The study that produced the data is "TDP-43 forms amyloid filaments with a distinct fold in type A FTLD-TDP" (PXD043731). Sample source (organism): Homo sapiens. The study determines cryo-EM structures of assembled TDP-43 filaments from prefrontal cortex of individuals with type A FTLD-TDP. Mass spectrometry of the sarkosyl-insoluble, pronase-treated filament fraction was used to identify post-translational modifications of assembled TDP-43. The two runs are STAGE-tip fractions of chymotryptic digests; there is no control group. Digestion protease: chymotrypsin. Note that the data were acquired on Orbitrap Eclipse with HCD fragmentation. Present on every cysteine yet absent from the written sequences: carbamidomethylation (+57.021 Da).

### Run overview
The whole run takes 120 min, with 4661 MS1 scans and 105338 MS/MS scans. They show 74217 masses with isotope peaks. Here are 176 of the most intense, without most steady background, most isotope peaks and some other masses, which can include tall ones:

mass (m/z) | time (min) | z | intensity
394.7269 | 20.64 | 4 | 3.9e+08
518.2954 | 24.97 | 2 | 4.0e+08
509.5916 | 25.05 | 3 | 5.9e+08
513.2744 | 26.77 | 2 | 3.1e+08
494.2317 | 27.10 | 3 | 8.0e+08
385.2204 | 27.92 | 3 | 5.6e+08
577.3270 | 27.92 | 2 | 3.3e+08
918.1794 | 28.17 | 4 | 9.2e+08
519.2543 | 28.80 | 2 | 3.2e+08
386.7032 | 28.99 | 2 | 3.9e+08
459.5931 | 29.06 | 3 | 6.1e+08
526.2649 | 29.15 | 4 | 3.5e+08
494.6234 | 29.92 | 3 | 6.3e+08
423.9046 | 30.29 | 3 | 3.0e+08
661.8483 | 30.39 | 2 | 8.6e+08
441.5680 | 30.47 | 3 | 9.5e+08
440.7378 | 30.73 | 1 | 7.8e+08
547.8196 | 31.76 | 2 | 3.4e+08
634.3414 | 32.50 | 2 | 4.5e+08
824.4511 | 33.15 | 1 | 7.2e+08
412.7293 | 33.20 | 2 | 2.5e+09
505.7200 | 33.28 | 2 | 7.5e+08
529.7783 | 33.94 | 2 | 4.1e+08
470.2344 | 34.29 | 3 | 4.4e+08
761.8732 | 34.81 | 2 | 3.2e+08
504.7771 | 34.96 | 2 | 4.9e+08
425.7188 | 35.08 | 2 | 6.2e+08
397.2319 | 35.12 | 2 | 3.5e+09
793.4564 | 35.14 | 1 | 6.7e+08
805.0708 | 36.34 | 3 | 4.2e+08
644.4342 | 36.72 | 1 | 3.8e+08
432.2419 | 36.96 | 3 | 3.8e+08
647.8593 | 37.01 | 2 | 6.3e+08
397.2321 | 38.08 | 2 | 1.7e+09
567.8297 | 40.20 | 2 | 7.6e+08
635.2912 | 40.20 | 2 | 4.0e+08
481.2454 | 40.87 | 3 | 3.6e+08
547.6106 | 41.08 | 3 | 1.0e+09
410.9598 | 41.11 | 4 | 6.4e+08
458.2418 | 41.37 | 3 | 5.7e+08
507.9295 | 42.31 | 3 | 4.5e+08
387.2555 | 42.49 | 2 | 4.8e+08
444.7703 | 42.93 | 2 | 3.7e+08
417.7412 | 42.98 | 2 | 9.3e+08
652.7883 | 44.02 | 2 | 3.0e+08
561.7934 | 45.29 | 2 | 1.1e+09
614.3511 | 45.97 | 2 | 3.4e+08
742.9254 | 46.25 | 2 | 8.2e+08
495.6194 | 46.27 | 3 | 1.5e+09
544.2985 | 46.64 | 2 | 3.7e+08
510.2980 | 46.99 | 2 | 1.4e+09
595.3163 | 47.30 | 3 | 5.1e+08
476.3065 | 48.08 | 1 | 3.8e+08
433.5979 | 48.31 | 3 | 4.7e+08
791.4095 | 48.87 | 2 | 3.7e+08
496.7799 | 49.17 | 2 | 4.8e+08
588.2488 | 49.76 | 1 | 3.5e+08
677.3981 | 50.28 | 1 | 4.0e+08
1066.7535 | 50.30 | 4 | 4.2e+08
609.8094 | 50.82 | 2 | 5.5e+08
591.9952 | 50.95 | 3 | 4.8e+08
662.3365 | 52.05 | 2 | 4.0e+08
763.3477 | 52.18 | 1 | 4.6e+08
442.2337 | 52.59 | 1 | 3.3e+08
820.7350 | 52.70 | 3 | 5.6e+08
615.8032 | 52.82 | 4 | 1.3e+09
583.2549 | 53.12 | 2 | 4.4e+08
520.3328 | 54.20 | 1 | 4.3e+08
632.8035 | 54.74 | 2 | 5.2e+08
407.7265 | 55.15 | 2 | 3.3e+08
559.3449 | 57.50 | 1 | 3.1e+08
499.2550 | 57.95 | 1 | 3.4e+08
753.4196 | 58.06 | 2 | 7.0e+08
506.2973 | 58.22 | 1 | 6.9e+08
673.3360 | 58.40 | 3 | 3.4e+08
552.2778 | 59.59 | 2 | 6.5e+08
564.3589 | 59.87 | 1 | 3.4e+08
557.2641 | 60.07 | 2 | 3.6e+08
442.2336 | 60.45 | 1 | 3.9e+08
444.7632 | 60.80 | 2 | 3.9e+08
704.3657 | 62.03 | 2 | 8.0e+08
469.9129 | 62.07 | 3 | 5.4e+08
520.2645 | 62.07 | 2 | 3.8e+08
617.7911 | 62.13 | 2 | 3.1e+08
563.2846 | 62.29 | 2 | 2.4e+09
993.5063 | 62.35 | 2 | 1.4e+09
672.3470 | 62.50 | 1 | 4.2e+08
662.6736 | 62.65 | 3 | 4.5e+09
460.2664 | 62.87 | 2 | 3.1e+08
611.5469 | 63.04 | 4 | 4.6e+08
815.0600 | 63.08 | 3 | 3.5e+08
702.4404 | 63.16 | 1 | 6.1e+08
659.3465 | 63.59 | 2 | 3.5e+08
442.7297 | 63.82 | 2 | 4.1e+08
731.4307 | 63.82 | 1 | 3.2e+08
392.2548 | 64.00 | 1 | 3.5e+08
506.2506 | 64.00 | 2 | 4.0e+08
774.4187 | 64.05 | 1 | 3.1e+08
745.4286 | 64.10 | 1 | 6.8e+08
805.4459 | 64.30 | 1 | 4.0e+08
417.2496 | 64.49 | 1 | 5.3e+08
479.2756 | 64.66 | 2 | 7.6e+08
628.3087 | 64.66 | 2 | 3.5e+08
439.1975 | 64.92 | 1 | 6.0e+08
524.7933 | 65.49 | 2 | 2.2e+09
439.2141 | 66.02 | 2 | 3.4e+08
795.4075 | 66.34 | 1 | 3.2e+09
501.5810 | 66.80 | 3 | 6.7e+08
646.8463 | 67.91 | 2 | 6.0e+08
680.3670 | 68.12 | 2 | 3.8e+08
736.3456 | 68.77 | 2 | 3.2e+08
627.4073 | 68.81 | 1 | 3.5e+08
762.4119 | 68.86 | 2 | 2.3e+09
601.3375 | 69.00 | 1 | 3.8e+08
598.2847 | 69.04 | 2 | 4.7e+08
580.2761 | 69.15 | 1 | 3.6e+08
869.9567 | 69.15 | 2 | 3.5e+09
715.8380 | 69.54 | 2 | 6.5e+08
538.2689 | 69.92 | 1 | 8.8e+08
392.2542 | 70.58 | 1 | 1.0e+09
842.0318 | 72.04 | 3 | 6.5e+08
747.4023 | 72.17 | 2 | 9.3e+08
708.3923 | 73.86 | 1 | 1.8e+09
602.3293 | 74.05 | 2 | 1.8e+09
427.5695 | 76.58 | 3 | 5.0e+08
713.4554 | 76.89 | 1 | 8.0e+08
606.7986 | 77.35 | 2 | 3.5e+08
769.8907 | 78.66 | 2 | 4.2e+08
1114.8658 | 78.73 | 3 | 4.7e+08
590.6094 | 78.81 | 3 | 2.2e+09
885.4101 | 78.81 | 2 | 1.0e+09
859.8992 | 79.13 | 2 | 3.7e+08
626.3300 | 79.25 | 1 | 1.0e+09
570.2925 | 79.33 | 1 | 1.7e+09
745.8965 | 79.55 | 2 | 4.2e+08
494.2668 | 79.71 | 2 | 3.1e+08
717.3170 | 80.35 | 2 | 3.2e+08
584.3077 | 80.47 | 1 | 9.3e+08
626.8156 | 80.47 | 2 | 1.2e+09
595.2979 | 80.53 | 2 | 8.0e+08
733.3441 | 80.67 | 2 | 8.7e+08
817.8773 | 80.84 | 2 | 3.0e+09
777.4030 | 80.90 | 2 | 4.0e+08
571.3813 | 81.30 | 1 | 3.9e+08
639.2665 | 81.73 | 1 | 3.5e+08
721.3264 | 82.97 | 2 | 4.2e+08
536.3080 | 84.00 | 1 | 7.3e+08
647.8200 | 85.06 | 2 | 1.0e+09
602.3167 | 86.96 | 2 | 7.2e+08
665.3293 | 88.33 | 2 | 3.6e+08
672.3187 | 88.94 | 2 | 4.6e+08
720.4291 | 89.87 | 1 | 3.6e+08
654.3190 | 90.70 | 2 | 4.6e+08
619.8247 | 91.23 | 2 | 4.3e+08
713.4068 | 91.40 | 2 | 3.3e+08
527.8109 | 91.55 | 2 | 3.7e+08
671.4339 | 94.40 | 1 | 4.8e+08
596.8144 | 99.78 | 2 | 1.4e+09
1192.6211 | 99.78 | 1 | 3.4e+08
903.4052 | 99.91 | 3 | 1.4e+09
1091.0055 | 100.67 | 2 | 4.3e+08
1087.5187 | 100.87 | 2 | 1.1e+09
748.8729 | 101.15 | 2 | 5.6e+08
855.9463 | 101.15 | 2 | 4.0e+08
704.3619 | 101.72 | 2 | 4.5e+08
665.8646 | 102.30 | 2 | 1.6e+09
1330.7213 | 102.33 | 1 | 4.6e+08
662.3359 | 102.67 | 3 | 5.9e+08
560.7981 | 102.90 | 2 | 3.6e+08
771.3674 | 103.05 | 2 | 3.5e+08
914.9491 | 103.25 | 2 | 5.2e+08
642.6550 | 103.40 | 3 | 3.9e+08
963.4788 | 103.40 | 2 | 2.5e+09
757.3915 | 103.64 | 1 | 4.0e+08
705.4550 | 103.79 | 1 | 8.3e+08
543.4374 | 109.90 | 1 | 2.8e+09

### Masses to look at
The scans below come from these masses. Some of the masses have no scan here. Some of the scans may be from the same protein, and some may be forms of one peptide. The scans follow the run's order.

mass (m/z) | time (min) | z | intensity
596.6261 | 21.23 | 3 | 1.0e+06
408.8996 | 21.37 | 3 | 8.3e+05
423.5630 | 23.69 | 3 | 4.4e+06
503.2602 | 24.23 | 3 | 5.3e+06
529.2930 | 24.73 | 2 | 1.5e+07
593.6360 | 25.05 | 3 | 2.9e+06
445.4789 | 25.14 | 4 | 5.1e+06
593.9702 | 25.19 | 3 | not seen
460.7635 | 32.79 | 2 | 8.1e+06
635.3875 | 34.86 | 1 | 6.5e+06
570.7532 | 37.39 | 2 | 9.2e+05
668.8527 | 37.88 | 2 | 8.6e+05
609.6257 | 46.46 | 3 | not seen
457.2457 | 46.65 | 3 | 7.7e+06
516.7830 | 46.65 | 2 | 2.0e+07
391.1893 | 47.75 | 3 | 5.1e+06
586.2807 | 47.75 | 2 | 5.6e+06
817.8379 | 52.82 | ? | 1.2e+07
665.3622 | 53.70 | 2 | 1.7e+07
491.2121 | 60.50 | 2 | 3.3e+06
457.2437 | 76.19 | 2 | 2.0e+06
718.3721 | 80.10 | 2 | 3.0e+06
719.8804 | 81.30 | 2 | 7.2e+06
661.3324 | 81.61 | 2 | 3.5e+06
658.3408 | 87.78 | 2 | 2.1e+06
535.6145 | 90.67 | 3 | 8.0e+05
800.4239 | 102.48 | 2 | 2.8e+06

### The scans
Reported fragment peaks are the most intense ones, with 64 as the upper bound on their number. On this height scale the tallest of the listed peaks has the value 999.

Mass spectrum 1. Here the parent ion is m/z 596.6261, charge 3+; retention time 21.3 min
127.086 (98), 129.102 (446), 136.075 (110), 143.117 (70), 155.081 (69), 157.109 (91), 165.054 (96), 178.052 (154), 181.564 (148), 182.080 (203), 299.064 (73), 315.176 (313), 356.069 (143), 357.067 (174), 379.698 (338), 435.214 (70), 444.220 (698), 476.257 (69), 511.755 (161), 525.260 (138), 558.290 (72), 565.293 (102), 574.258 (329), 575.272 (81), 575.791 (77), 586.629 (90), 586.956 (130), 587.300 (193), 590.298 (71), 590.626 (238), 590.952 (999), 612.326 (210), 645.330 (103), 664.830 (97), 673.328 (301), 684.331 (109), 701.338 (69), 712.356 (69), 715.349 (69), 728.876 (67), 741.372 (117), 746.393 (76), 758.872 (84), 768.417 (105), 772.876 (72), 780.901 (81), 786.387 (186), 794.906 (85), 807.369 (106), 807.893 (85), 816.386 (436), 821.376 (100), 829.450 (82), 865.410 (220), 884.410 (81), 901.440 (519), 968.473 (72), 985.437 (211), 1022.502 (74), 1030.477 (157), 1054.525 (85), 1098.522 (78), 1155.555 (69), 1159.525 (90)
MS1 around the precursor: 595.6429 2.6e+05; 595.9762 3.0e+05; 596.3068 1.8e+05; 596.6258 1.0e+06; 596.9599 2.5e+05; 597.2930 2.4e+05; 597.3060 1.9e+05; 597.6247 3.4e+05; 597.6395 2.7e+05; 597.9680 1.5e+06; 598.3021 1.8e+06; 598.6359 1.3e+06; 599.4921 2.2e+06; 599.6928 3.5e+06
Candidates, best first: {"RSSENVLDEEGGRSPR": "99%"}
Peaks accounted for: y6(2+) = 315.18, y7(2+) = 379.70, y8(2+) = 444.22, y12(2+) = 664.83, y14(2+) = 772.88, y15(2+) = 816.39, b5 = 574.26, b6 = 673.33, b8 = 901.44, b9 = 1030.48, b10 = 1159.53, b15(2+) = 807.37, y1-18 = 157.11, y6-17 = 612.33, y7-17 = 741.37, y8-18(2+) = 435.21, y9-17 = 985.44, y10-17 = 1098.52, b8-17 = 884.41, a6 = 645.33, p-18(3+) = 590.63, p-17(3+) = 590.95

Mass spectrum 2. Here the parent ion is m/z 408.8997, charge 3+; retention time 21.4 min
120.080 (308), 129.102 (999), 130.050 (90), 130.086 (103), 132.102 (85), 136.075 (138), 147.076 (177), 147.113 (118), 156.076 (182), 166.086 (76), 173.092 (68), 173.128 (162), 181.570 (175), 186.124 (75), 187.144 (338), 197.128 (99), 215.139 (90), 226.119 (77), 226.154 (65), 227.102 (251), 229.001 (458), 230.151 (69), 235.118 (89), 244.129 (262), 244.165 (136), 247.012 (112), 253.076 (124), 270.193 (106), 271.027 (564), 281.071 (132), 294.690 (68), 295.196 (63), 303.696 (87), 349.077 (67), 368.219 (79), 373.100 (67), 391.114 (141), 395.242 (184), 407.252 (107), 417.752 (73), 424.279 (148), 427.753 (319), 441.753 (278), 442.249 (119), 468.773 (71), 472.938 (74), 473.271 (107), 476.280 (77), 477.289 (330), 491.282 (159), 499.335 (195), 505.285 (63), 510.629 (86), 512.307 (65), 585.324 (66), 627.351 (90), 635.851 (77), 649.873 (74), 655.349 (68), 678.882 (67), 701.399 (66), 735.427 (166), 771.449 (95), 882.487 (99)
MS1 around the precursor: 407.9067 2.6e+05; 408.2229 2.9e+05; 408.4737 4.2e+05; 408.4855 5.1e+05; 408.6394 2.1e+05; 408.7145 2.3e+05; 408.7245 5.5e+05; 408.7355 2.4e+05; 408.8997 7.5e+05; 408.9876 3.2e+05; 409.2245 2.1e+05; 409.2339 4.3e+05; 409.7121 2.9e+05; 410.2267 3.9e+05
Candidates, best first: {"LRHKAEFVPQ": "99%"}
Peaks accounted for: y1 = 147.08, y2 = 244.13, b2 = 270.19, b3 = 407.25, b5(2+) = 303.70, b6 = 735.43, b6(2+) = 368.22, b7 = 882.49, b7(2+) = 441.75, b8(2+) = 491.28, y1-17 = 130.05, y2-18 = 226.12, y2-17 = 227.10, b5-18(2+) = 294.69, imm F = 120.08

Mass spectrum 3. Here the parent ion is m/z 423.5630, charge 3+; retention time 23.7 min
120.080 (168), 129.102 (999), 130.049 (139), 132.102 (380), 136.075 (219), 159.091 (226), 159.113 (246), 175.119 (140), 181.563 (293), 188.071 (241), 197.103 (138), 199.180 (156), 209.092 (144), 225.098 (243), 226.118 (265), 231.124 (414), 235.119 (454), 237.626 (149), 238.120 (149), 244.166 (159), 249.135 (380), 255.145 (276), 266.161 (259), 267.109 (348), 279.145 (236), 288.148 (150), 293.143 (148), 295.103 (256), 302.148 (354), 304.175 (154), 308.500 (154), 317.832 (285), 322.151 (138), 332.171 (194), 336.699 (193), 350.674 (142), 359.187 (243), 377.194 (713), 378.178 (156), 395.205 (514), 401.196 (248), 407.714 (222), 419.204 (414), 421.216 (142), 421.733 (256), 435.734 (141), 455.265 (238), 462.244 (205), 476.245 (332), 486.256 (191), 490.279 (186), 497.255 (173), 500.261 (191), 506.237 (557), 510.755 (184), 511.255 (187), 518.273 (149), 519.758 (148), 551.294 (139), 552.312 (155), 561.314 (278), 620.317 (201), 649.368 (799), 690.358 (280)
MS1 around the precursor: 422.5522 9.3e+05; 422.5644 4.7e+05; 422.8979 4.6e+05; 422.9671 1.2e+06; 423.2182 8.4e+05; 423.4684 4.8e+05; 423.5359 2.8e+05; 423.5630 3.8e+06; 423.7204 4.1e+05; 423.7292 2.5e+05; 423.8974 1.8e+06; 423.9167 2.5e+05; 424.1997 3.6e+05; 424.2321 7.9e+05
Candidates, best first: {"KHEPQPPHSVL": "99%"}
Peaks accounted for: y1 = 132.10, y4 = 455.27, y5 = 552.31, y6 = 649.37, b2 = 266.16, b3 = 395.21, b5 = 620.32, b6(2+) = 359.19, b7(2+) = 407.71, b8(2+) = 476.25, b9(2+) = 519.76, b2-17 = 249.14, b3-18 = 377.19, b3-17 = 378.18, b4-18(2+) = 237.63, b4-17(2+) = 238.12, b5-17(2+) = 302.15, b6-17(2+) = 350.67, b9-18(2+) = 510.76, int. PHS = 322.15, int. PPH = 332.17, int. PPHS = 419.20, int. PHSV = 421.22, int. PPHSV = 518.27, b9-18(2+) 13C = 511.26

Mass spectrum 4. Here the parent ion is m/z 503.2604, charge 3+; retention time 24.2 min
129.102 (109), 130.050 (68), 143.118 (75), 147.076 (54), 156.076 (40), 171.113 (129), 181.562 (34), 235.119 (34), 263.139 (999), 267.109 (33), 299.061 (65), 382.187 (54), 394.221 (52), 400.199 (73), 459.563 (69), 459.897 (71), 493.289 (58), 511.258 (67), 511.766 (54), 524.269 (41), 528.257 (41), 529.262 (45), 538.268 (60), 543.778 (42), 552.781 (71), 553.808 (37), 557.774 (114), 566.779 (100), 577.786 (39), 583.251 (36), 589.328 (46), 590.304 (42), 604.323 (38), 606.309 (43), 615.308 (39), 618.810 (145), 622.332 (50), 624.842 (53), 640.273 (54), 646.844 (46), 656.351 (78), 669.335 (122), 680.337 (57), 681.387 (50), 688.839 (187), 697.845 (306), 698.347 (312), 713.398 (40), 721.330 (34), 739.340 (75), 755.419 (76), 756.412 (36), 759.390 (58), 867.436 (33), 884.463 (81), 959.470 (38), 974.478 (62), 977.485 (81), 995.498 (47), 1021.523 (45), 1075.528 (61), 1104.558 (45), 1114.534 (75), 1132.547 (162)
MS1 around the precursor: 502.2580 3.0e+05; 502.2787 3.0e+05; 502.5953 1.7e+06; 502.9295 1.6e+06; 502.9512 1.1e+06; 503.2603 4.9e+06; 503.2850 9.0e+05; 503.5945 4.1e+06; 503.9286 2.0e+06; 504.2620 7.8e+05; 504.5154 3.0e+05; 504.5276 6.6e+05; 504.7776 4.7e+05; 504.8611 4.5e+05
Candidates, best first: {"LGTGGTHEVKQHPF": "99%"}
Peaks accounted for: y2 = 263.14, y3 = 400.20, y4 = 528.26, y5 = 656.35, y6 = 755.42, y7 = 884.46, y8 = 1021.52, y10(2+) = 590.30, y11(2+) = 618.81, y12(2+) = 669.34, y13(2+) = 697.85, b2 = 171.11, y3-18 = 382.19, y7-17 = 867.44, y9-18 = 1104.56, y9-18(2+) = 552.78, y13-18(2+) = 688.84, a2 = 143.12, int. HP = 235.12, int. HE = 267.11, int. KQH = 394.22, int. VKQH = 493.29, y13(2+) 13C = 698.35

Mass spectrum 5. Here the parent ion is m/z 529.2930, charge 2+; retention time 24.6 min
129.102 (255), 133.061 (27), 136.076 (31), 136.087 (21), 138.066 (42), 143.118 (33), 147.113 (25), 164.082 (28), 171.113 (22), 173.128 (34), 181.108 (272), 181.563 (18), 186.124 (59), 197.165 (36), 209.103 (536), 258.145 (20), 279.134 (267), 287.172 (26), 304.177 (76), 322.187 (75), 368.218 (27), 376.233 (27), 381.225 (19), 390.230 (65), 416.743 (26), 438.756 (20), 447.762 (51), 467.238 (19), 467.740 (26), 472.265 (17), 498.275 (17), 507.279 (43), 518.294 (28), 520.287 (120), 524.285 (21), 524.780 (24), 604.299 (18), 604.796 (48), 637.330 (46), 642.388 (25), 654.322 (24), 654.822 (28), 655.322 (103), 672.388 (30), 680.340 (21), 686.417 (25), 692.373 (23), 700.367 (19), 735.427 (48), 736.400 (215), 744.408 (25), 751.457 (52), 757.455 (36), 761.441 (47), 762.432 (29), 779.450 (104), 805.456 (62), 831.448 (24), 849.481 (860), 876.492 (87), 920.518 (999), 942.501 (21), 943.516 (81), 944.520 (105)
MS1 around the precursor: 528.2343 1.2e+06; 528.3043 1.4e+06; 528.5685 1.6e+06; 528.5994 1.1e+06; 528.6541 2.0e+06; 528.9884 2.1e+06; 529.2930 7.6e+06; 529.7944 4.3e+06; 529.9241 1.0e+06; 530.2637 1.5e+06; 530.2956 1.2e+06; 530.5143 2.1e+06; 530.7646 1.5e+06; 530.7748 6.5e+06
Candidates, best first: {"HAIVRTTPY": "99%"}
Peaks accounted for: y2 = 279.13, y5 = 637.33, y6 = 736.40, y7 = 849.48, y8 = 920.52, b2 = 209.10, b3 = 322.19, b7 = 779.45, b7(2+) = 390.23, b8(2+) = 438.76, b3-18 = 304.18, b7-18 = 761.44, b7-17 = 762.43, b7-18(2+) = 381.23, a2 = 181.11, a7 = 751.46, p-18(2+) = 520.29, imm Y = 136.08

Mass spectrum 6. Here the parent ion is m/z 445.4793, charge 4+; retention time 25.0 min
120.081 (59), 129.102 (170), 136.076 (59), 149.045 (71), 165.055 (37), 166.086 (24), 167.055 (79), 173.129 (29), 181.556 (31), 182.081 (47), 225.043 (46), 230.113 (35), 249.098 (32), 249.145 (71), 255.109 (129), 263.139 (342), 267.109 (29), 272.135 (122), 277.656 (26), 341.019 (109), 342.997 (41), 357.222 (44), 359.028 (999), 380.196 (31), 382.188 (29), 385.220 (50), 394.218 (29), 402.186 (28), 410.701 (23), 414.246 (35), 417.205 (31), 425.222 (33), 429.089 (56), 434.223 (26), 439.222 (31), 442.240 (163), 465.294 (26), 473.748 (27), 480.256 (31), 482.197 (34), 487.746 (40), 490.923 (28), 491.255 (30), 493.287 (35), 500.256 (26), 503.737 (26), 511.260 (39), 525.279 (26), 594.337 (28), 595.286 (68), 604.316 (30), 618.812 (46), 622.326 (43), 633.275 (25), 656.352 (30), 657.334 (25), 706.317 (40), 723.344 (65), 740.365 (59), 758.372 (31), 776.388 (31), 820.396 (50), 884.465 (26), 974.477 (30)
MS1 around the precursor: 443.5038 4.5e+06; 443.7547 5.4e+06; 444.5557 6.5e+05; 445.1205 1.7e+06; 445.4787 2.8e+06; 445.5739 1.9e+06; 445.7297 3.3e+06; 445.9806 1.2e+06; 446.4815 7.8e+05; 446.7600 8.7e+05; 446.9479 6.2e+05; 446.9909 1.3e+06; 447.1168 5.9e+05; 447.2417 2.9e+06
Against scan 4, the neutral mass is about 271.13 Da heavier. The peaks in common include that scan's y2, y5, y7 and y11(2+). Moved by the same mass: that scan's b2 to 442.24 (b4 here).
Candidates, best first: {"DRLGTGGTHEVKQHPF": "99%"}
Peaks accounted for: y1 = 166.09, y2 = 263.14, y5 = 656.35, y7 = 884.47, y8(2+) = 511.26, y11(2+) = 618.81, b2 = 272.14, b3 = 385.22, b4 = 442.24, b7 = 657.33, b8 = 758.37, y3-18 = 382.19, y7-17(2+) = 434.22, b2-17 = 255.11, b4-17 = 425.22, b5-18 = 525.28, b8-18 = 740.37, b9-18(2+) = 439.22, b10-18(2+) = 503.74, a3 = 357.22, a4 = 414.25, int. KQH = 394.22, int. VKQH = 493.29, imm F = 120.08

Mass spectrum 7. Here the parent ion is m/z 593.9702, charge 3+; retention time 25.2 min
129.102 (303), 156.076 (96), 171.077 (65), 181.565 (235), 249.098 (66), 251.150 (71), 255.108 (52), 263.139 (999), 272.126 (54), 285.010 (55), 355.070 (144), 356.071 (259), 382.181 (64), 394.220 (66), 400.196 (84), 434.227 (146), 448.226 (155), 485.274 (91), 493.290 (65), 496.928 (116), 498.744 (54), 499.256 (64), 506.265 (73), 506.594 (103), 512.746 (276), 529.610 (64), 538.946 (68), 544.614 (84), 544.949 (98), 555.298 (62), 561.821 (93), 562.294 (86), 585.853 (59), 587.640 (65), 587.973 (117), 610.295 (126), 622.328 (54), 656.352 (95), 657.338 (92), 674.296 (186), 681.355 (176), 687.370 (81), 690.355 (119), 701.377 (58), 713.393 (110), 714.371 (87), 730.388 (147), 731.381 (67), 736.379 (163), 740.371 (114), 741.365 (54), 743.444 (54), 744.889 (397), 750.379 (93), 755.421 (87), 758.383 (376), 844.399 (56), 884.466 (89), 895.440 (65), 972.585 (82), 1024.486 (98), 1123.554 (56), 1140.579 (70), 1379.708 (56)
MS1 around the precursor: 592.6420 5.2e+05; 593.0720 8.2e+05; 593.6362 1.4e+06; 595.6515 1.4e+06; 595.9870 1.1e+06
Candidates, best first: {"DRLGTGGTHEVKQHPF via the M+1 peak": "90%"}
Peaks accounted for: y2 = 263.14, y3 = 400.20, y5 = 656.35, y6 = 755.42, y7 = 884.47, y15(3+) = 555.30, b7 = 657.34, b8 = 758.38, b9 = 895.44, b9(2+) = 448.23, b10 = 1024.49, b10(2+) = 512.75, b11 = 1123.55, b13 = 1379.71, b13(2+) = 690.36, y7-17(2+) = 434.23, y11-17(2+) = 610.30, b2-17 = 255.11, b8-18 = 740.37, b8-17 = 741.37, b13-18(2+) = 681.36, b14-17(2+) = 750.38, a8 = 730.39, p-18(3+) = 587.64, int. KQH = 394.22, int. EVKQ = 485.27, int. VKQH = 493.29, p-18(3+) 13C = 587.97

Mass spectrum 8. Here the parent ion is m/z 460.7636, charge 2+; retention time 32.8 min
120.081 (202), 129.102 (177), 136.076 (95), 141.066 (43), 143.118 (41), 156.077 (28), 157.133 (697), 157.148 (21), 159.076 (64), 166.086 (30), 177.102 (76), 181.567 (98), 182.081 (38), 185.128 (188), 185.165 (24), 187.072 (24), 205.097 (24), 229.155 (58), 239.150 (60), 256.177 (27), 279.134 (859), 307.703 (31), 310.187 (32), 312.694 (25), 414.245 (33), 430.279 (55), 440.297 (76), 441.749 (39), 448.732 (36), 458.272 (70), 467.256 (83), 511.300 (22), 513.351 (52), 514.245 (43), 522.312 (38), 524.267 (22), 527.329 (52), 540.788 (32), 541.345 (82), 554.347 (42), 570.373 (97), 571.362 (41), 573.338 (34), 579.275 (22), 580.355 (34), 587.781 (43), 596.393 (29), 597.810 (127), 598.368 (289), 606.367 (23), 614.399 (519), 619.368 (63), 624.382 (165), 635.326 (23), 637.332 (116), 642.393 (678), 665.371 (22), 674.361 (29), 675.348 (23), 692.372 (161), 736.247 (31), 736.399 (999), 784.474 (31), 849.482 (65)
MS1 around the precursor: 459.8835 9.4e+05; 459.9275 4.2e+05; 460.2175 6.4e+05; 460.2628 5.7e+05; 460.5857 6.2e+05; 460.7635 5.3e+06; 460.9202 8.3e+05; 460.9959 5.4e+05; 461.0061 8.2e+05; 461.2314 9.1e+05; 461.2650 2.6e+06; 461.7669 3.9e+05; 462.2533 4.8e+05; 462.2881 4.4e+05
Compared with scan 5, this peptide measures about 137.06 Da lighter. Recurring here: that scan's y2, y5, y6 and y7. Moved by the same mass: scan 5's b3 to 185.13 (b2 here), b7 to 642.39 (b6 here).
Candidates, best first: {"AIVRTTPY": "99%"}
Peaks accounted for: y1 = 182.08, y2 = 279.13, y5 = 637.33, y6 = 736.40, y7 = 849.48, b2 = 185.13, b4 = 440.30, b5 = 541.35, b6 = 642.39, b6-18 = 624.38, b6-18(2+) = 312.69, a2 = 157.13, a5 = 513.35, a6 = 614.40, int. VR = 256.18, int. VRTT = 458.27, imm Y = 136.08

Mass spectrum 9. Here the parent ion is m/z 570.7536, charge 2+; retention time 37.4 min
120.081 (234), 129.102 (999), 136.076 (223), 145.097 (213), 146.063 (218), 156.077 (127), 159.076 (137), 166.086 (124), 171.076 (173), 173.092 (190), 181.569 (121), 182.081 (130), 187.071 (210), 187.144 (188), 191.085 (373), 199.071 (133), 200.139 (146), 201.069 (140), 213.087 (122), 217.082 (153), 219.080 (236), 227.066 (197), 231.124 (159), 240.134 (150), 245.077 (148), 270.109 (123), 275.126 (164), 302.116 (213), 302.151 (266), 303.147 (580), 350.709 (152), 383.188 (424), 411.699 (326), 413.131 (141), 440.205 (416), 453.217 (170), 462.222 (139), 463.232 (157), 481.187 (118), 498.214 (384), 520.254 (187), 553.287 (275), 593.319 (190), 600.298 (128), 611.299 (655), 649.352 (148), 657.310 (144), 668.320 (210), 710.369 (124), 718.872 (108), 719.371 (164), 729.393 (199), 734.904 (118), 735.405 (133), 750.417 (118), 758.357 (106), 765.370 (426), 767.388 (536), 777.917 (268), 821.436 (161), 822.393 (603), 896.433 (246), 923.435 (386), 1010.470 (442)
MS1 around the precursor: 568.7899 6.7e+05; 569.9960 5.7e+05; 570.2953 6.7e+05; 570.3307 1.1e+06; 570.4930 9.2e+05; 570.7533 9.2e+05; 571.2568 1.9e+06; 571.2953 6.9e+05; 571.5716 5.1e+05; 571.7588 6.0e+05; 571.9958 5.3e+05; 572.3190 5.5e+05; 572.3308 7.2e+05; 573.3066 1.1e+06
Candidates, best first: {"EDEGVIRCY": "99%"}
Peaks accounted for: y1 = 182.08, y3 = 498.21, y4 = 611.30, y5 = 710.37, y6 = 767.39, y7 = 896.43, b2 = 245.08, y3-17 = 481.19, y7-17(2+) = 440.21, b2-18 = 227.07, b4-18 = 413.13, a2 = 217.08, imm Y = 136.08

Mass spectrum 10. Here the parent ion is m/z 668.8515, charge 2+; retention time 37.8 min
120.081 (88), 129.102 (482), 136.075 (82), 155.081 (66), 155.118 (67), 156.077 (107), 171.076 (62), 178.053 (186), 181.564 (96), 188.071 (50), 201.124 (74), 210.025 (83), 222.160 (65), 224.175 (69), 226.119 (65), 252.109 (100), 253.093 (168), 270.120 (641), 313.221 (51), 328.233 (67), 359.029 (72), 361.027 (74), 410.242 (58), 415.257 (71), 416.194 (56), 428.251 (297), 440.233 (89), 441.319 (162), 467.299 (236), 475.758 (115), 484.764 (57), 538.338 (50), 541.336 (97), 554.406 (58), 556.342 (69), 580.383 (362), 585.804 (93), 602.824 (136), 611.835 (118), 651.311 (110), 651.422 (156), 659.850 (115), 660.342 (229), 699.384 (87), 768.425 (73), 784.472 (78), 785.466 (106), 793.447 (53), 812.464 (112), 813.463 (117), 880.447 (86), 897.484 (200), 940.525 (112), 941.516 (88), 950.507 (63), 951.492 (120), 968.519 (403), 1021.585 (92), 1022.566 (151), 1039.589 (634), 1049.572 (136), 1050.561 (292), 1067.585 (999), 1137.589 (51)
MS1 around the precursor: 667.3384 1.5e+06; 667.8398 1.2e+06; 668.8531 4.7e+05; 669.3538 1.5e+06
Candidates, best first: {"QAIDRAIEAVHN": "99%"}
Peaks accounted for: y2 = 270.12, y4 = 440.23, y10 = 1137.59, b7 = 768.43, b8 = 897.48, b9 = 968.52, b9(2+) = 484.76, b10 = 1067.59, b11(2+) = 602.82, y2-18 = 252.11, y2-17 = 253.09, b8-17 = 880.45, b9-18 = 950.51, b9-17 = 951.49, b9-18(2+) = 475.76, b10-18 = 1049.57, b10-17 = 1050.56, a9 = 940.53, a10 = 1039.59, p-18(2+) = 659.85, p-17(2+) = 660.34

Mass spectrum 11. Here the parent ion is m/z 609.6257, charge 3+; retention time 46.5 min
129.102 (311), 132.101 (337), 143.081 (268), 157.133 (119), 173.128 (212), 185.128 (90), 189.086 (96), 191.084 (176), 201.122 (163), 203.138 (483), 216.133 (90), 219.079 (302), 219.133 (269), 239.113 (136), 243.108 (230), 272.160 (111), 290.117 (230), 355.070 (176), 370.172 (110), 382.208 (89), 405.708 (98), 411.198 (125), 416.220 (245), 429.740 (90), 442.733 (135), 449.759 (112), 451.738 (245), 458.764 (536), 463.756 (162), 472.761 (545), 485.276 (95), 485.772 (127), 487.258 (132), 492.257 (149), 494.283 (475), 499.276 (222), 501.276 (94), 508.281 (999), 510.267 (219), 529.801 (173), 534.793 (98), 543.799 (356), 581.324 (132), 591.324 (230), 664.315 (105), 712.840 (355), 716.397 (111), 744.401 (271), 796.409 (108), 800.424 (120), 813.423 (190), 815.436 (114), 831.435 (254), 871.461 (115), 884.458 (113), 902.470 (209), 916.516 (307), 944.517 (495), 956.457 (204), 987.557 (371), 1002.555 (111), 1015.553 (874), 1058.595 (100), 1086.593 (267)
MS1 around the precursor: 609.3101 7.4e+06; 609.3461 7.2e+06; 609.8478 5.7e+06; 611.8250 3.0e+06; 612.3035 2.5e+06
Candidates, best first: {"SMALPSGQVCHDQQRL": "90%"}
Peaks accounted for: y1 = 132.10, y6 = 796.41, y11(2+) = 664.32, y12(2+) = 712.84, b2 = 219.08, b3 = 290.12, a2 = 191.08

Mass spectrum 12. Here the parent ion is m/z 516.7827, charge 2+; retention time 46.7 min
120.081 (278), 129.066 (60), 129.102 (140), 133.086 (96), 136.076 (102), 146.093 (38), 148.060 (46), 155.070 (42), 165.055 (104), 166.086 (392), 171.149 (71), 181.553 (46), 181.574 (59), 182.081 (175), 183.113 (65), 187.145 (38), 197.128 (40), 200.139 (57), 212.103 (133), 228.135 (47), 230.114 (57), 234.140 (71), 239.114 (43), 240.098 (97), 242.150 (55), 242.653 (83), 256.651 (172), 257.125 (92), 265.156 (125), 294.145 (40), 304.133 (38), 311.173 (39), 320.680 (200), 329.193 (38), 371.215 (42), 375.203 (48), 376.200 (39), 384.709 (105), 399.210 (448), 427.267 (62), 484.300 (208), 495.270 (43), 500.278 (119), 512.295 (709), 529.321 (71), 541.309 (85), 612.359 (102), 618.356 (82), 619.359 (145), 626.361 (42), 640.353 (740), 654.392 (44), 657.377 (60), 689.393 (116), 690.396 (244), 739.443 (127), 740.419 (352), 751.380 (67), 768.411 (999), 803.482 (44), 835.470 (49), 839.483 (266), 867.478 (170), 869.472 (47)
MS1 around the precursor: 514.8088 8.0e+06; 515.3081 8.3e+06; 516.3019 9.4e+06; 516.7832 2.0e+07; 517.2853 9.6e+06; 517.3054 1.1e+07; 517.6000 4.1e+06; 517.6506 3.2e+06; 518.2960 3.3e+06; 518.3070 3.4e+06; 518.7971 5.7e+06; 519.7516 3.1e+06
Candidates, best first: {"RNQIQQVF": "85%"}
Peaks accounted for: y1 = 166.09, y2 = 265.16, b3 = 399.21, b4 = 512.30, b4(2+) = 256.65, b5 = 640.35, b5(2+) = 320.68, b6 = 768.41, b6(2+) = 384.71, b7 = 867.48, y3-18 = 375.20, b4-17 = 495.27, b6-17 = 751.38, b6-17(2+) = 376.20, a3 = 371.22, a4 = 484.30, a5 = 612.36, a6 = 740.42, a7 = 839.48, int. QV-28 = 200.14, int. QV = 228.14, int. QI = 242.15, int. QQ = 257.13, imm F = 120.08

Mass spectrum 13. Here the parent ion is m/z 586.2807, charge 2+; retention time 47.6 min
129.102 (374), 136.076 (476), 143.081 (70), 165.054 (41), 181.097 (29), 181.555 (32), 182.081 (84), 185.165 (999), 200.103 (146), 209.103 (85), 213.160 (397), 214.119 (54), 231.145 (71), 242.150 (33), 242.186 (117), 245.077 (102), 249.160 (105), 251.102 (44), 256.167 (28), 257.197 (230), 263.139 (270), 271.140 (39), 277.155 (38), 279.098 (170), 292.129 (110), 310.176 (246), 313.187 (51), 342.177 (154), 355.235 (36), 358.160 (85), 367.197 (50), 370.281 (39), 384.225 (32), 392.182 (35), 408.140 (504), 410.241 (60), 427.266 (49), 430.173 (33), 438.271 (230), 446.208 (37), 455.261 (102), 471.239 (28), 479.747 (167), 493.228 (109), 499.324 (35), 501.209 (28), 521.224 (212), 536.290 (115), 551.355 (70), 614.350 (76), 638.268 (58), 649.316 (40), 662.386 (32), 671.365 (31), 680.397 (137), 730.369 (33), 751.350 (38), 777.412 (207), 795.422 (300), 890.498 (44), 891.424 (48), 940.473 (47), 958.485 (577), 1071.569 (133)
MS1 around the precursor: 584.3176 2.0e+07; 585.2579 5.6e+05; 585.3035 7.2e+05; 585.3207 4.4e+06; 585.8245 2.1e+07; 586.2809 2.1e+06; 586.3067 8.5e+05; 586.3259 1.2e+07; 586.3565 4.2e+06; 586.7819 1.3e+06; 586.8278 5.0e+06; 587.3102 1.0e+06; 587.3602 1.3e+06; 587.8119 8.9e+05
Candidates, best first: {"AHYEHLGTPF": "90%"}
Peaks accounted for: y2 = 263.14, b2 = 209.10, b4 = 501.21, b5 = 638.27, b6 = 751.35, b8-18(2+) = 446.21, imm Y = 136.08

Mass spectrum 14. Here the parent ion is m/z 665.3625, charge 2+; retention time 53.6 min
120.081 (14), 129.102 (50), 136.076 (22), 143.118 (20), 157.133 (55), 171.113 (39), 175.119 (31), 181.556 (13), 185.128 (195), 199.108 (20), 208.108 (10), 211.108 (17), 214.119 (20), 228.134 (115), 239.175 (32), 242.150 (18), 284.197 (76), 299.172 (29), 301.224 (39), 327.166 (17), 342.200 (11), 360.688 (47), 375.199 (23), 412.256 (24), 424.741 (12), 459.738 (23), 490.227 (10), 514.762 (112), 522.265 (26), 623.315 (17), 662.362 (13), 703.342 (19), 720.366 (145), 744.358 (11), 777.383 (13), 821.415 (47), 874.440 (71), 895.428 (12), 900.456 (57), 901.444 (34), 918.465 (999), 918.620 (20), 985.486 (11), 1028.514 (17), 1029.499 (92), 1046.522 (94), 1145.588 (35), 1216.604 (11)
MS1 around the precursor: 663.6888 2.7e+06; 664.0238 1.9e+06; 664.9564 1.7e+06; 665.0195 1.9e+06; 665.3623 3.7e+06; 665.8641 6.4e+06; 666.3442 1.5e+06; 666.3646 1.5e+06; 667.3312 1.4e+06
Candidates, best first: {"LAVQPTPTFAER": "99%"}
Peaks accounted for: y1 = 175.12, y3 = 375.20, y4 = 522.27, y5 = 623.32, y6 = 720.37, y6(2+) = 360.69, y7 = 821.42, y8 = 918.47, y8(2+) = 459.74, y9 = 1046.52, y10 = 1145.59, b2 = 185.13, b3 = 284.20, b4 = 412.26, y6-17 = 703.34, y8-18 = 900.46, y8-17 = 901.44, y9-18 = 1028.51, y9-17 = 1029.50, y9-18(2+) = 514.76, a2 = 157.13, int. AV-28 = 143.12, int. AV = 171.11, int. PT = 199.11, int. VQ = 228.13, int. AVQ = 299.17, int. QPT = 327.17, imm F = 120.08

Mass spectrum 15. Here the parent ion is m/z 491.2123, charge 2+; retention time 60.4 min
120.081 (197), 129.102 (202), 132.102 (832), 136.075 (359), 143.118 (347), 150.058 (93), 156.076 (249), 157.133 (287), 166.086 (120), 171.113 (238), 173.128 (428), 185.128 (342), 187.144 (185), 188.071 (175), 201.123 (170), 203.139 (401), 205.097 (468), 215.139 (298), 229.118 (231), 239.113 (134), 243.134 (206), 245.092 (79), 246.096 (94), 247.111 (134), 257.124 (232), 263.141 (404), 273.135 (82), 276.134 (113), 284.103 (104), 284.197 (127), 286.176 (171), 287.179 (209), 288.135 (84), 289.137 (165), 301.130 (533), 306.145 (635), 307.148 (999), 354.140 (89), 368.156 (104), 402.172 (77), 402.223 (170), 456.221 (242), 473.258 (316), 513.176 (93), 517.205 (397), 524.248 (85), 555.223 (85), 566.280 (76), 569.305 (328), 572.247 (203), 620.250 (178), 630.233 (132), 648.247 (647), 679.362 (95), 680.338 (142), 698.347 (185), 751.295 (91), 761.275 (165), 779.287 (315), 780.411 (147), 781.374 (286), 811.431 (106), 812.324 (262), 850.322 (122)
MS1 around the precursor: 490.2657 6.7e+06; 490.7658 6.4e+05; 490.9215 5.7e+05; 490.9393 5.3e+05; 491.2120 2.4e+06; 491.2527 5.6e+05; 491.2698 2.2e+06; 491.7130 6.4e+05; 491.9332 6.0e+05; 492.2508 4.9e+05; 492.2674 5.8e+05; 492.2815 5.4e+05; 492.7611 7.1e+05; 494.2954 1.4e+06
Candidates, best first: {"YHTDMMAL": "98%"}
Peaks accounted for: y1 = 132.10, y2 = 203.14, b2 = 301.13, b3 = 402.17, b4 = 517.21, b5 = 648.25, b6 = 779.29, b7 = 850.32, y2-18 = 185.13, b5-18 = 630.23, b6-18 = 761.28, a2 = 273.14, a5 = 620.25, a6 = 751.30, int. HTD = 354.14, imm Y = 136.08

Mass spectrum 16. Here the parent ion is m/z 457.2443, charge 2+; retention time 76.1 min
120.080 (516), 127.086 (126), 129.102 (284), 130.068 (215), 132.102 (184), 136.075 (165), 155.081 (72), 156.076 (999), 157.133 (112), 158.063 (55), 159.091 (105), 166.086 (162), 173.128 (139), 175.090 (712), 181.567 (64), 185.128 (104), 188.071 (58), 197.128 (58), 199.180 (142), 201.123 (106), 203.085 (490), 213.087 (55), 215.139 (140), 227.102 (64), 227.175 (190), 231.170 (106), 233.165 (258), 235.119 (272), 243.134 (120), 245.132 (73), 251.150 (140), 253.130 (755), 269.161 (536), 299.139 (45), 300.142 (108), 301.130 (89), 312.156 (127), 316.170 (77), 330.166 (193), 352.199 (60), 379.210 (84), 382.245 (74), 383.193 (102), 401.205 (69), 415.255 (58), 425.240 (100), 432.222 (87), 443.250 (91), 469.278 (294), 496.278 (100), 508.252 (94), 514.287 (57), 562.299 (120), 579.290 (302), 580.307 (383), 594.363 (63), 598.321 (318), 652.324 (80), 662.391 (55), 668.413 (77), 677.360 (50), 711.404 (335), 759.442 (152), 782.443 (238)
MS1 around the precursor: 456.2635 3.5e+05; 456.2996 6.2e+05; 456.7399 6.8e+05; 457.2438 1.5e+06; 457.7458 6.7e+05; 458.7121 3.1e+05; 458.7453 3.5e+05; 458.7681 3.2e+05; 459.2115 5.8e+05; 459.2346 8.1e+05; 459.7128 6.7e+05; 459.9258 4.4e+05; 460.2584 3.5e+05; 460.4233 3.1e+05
Candidates, best first: {"MALESILH": "99%"}
Peaks accounted for: y1 = 156.08, y2 = 269.16, y3 = 382.25, y4 = 469.28, y5 = 598.32, y6 = 711.40, y7 = 782.44, b2 = 203.09, b3 = 316.17, y2-18 = 251.15, y5-18 = 580.31, a2 = 175.09, int. LES-18 = 312.16, int. LES = 330.17, int. ALES = 401.21, int. LESI = 443.25

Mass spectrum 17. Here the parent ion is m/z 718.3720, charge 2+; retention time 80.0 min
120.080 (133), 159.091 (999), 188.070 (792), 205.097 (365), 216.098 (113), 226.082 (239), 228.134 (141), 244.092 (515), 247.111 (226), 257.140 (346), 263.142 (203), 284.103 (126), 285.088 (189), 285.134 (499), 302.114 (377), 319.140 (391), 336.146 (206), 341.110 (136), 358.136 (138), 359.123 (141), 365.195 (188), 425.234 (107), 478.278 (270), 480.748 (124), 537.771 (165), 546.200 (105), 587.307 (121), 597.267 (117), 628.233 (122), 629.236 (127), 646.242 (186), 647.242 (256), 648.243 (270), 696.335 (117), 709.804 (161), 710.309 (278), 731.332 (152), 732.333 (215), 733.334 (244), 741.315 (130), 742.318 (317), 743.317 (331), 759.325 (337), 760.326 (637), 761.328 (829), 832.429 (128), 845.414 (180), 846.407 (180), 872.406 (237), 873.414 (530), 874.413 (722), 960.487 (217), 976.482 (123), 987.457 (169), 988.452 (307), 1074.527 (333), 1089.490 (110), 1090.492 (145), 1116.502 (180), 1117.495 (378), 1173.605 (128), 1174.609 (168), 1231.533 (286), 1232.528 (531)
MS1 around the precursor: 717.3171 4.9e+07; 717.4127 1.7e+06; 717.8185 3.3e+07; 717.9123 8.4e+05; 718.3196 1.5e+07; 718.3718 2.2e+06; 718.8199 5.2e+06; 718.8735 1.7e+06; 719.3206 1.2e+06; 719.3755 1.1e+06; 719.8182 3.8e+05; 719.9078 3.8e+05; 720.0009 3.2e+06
Candidates, best first: {"NLHLPAADQNVIM": "90%"}
Peaks accounted for: y2 = 263.14, b2 = 228.13, b3 = 365.20, b4 = 478.28, b8 = 832.43, b9 = 960.49, b9(2+) = 480.75, b10 = 1074.53, b10(2+) = 537.77, b11 = 1173.61, b11(2+) = 587.31, b11 13C = 1174.61

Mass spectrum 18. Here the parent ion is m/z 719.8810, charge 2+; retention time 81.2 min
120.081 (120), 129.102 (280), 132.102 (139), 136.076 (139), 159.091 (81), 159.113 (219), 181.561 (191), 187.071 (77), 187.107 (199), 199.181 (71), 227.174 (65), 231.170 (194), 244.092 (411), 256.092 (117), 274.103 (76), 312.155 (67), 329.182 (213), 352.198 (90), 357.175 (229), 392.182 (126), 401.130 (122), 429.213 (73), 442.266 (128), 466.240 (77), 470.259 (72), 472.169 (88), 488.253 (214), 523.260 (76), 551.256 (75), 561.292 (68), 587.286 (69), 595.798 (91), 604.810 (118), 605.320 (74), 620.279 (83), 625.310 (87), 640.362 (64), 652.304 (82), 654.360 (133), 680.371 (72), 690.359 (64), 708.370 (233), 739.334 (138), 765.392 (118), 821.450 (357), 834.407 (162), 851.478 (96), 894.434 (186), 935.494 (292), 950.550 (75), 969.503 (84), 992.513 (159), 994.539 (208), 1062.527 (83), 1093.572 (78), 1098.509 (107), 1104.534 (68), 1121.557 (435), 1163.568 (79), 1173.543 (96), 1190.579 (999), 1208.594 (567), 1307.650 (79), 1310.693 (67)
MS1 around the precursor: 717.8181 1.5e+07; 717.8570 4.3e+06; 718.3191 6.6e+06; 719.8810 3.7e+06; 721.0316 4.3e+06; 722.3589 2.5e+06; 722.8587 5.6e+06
Candidates, best first: {"AGDLITHINGESVL": "99%"}
Peaks accounted for: y1 = 132.10, y2 = 231.17, y9 = 969.50, y12 = 1310.69, b3 = 244.09, b4 = 357.18, b5 = 470.26, b7 = 708.37, b8 = 821.45, b9 = 935.49, b10 = 992.51, b11 = 1121.56, b12 = 1208.59, b13 = 1307.65, b7-18 = 690.36, b10-17(2+) = 488.25, b11-17 = 1104.53, b12-18 = 1190.58, b12-18(2+) = 595.80, a4 = 329.18, a5 = 442.27, a7 = 680.37, int. SV-28 = 159.11, int. GE = 187.07, int. SV = 187.11, int. LI-28 = 199.18, int. LI = 227.17, int. GES-18 = 256.09, int. GES = 274.10, int. ITH = 352.20, int. THIN = 466.24

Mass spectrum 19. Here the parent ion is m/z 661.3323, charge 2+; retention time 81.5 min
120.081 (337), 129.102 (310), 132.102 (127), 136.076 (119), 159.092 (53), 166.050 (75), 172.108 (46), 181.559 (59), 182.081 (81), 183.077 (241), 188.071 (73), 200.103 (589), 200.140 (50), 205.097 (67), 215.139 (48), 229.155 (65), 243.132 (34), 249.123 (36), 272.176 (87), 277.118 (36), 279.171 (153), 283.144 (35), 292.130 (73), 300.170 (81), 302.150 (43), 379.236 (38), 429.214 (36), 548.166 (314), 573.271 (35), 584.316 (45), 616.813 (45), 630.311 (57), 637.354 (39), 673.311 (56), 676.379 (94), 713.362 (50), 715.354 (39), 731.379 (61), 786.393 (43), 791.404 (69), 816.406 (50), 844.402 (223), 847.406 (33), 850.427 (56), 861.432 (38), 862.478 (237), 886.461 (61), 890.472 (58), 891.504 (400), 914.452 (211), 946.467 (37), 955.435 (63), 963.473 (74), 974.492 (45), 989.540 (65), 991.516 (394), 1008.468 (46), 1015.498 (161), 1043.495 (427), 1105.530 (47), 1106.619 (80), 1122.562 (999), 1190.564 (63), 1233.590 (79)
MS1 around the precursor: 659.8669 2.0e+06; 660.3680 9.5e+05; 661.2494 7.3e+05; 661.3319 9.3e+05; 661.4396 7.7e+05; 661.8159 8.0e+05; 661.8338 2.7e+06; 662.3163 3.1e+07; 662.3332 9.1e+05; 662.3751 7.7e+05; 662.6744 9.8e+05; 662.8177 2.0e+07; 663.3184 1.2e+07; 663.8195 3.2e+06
Candidates, best first: {"AQMEGRLQEFL": "99%"}
Peaks accounted for: y1 = 132.10, y2 = 279.17, y7 = 862.48, y8 = 991.52, y9 = 1122.56, b2 = 200.10, b6 = 673.31, b7 = 786.39, b8 = 914.45, b9 = 1043.50, b10 = 1190.56, y8-17 = 974.49, y9-17 = 1105.53, y10-17 = 1233.59, y10-18(2+) = 616.81, b2-17 = 183.08, a2 = 172.11, a8 = 886.46, a9 = 1015.50, int. EF-28 = 249.12, int. EF = 277.12, imm F = 120.08

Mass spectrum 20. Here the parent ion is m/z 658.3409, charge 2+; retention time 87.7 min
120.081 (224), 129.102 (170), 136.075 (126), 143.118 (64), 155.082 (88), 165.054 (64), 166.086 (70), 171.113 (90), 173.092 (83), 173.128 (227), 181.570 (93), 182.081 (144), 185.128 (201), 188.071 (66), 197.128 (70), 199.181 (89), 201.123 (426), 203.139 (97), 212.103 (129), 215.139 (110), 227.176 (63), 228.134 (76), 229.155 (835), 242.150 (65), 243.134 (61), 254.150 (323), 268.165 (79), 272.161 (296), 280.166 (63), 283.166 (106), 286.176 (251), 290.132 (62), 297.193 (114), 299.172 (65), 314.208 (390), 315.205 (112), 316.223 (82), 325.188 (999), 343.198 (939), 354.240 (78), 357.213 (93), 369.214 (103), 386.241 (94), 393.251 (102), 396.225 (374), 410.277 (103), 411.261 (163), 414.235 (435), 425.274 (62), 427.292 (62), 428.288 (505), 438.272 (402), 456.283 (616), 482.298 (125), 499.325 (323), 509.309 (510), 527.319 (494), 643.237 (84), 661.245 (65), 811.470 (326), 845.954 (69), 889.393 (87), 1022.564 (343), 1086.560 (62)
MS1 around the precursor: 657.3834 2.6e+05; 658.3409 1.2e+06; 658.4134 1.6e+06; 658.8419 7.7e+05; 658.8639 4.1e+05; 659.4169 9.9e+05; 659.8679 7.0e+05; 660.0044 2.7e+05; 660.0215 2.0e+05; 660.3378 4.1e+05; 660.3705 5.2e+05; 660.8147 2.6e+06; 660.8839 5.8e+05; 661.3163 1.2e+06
Candidates, best first: {"SLIITADDGSGGPL": "90%"}
Peaks accounted for: y2 = 229.16, y3 = 286.18, y4 = 343.20, y10 = 889.39, b2 = 201.12, b3 = 314.21, b4 = 427.29, y3-18 = 268.17, y4-18 = 325.19, a2 = 173.13, int. GGP = 212.10

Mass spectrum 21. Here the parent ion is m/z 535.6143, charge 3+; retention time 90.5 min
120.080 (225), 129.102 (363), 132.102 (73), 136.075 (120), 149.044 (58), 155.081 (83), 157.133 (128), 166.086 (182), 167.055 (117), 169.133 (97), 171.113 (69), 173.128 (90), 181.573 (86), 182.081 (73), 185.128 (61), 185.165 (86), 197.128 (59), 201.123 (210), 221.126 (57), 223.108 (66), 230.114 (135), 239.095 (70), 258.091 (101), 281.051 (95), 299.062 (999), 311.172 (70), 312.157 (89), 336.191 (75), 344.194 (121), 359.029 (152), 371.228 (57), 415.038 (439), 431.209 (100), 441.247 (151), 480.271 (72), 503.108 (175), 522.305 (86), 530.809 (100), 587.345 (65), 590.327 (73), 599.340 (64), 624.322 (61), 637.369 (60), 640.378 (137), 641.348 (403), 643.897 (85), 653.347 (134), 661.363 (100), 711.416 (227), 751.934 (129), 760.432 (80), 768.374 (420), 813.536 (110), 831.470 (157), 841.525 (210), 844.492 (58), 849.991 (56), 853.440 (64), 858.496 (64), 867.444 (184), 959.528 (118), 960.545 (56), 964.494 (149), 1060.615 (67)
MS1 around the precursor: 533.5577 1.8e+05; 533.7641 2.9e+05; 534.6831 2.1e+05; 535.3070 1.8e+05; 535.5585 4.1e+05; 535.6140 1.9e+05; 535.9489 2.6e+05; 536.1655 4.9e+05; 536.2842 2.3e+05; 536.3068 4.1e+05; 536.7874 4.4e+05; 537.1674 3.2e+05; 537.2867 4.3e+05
Candidates, best first: {"KNMGPLPVDMARLY": "99%"}
Peaks accounted for: y1 = 182.08, y4 = 522.31, y5 = 653.35, y6 = 768.37, y7 = 867.44, y8 = 964.49, b4 = 431.21, b6 = 641.35, b6-17 = 624.32, imm Y = 136.08

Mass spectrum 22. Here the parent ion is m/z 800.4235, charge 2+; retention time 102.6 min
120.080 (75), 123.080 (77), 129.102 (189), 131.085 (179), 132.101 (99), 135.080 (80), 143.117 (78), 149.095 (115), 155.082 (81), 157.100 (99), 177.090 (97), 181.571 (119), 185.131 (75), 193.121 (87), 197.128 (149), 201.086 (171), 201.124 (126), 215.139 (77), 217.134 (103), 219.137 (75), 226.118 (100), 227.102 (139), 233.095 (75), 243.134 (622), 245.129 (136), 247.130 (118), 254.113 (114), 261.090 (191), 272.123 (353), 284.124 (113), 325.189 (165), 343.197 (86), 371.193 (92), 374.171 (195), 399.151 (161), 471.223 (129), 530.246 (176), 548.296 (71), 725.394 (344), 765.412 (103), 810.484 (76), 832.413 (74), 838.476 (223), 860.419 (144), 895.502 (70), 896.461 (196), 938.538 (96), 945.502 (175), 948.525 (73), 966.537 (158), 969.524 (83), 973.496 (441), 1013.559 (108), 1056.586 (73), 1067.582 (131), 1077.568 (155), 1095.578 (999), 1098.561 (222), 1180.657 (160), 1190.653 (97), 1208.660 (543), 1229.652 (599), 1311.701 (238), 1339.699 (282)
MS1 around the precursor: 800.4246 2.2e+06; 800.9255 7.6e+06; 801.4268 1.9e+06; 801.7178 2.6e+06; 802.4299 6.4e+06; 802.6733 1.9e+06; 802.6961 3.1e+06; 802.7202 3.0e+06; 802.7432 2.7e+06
Candidates, best first: {"EAAVPRTIGAELMEL": "99%"}
Peaks accounted for: y1 = 132.10, y11 = 1229.65, b2 = 201.09, b3 = 272.12, b4 = 371.19, b7 = 725.39, b8 = 838.48, b9 = 895.50, b10 = 966.54, b11 = 1095.58, b11(2+) = 548.30, b12 = 1208.66, b13 = 1339.70, y2-18 = 243.13, y3-18 = 374.17, y12-17 = 1311.70, b3-18 = 254.11, b10-18 = 948.53, b11-18 = 1077.57, b12-18 = 1190.65, a4 = 343.20, a8 = 810.48, a10 = 938.54, a11 = 1067.58, int. VP = 197.13, int. TI = 215.14, int. LM-28 = 217.13, int. ME-28 = 233.10, int. LM = 245.13, int. ME = 261.09

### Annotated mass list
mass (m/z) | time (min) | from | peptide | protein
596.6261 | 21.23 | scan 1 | RSSENVLDEEGGRSPR | MAST3
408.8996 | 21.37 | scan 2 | LRHKAEFVPQ | MAST3
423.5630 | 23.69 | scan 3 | KHEPQPPHSVL | NCKIPSD
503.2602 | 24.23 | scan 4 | LGTGGTHEVKQHPF | MAST3
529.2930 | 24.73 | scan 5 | HAIVRTTPY | NCKIPSD
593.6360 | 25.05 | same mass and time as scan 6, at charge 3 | DRLGTGGTHEVKQHPF | MAST3
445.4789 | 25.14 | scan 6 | DRLGTGGTHEVKQHPF | MAST3
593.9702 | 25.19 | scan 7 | DRLGTGGTHEVKQHPF via the M+1 peak | MAST3
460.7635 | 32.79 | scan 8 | AIVRTTPY | NCKIPSD
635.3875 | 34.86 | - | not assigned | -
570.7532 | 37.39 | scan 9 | EDEGVIRCY | NCKIPSD
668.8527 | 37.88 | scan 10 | QAIDRAIEAVHN | NCKIPSD
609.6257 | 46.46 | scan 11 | SMALPSGQVCHDQQRL | NCKIPSD
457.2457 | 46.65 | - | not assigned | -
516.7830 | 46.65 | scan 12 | RNQIQQVF | MAST3
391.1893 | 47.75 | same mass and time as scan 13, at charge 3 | AHYEHLGTPF | NCKIPSD
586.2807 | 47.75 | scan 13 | AHYEHLGTPF | NCKIPSD
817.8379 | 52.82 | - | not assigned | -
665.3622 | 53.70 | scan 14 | LAVQPTPTFAER | MAST3
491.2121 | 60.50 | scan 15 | YHTDMMAL | NCKIPSD
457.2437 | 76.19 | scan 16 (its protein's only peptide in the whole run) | MALESILH | EGFR (rests on one peptide)
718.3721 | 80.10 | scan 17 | NLHLPAADQNVIM | NCKIPSD
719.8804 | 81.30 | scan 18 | AGDLITHINGESVL | MAST3
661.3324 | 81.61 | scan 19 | AQMEGRLQEFL | MAST3
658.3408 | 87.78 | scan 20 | SLIITADDGSGGPL | MAST3
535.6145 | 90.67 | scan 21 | KNMGPLPVDMARLY | MAST3
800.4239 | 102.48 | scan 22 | EAAVPRTIGAELMEL | NCKIPSD

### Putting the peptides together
- Scans 1, 2, 4, 6, 7, 12, 14, 18, 19, 20 and 21: 10 peptides of Microtubule-associated serine/threonine-protein kinase 3 (MAST3, O60307). These scans cover residues 133-148, 185-195, 406-413, 457-470, 624-639, 649-658, 714-725, 903-916 and 999-1012 of its 1309 residues.
- Scans 3, 5, 8, 9, 10, 11, 13, 15, 17 and 22: 10 peptides of NCK-interacting protein with SH3 domain (NCKIPSD, Q9NZQ3). These scans cover residues 65-76, 305-319, 367-382, 405-413, 521-530, 562-574, 605-615, 632-639 and 665-673 of its 722 residues.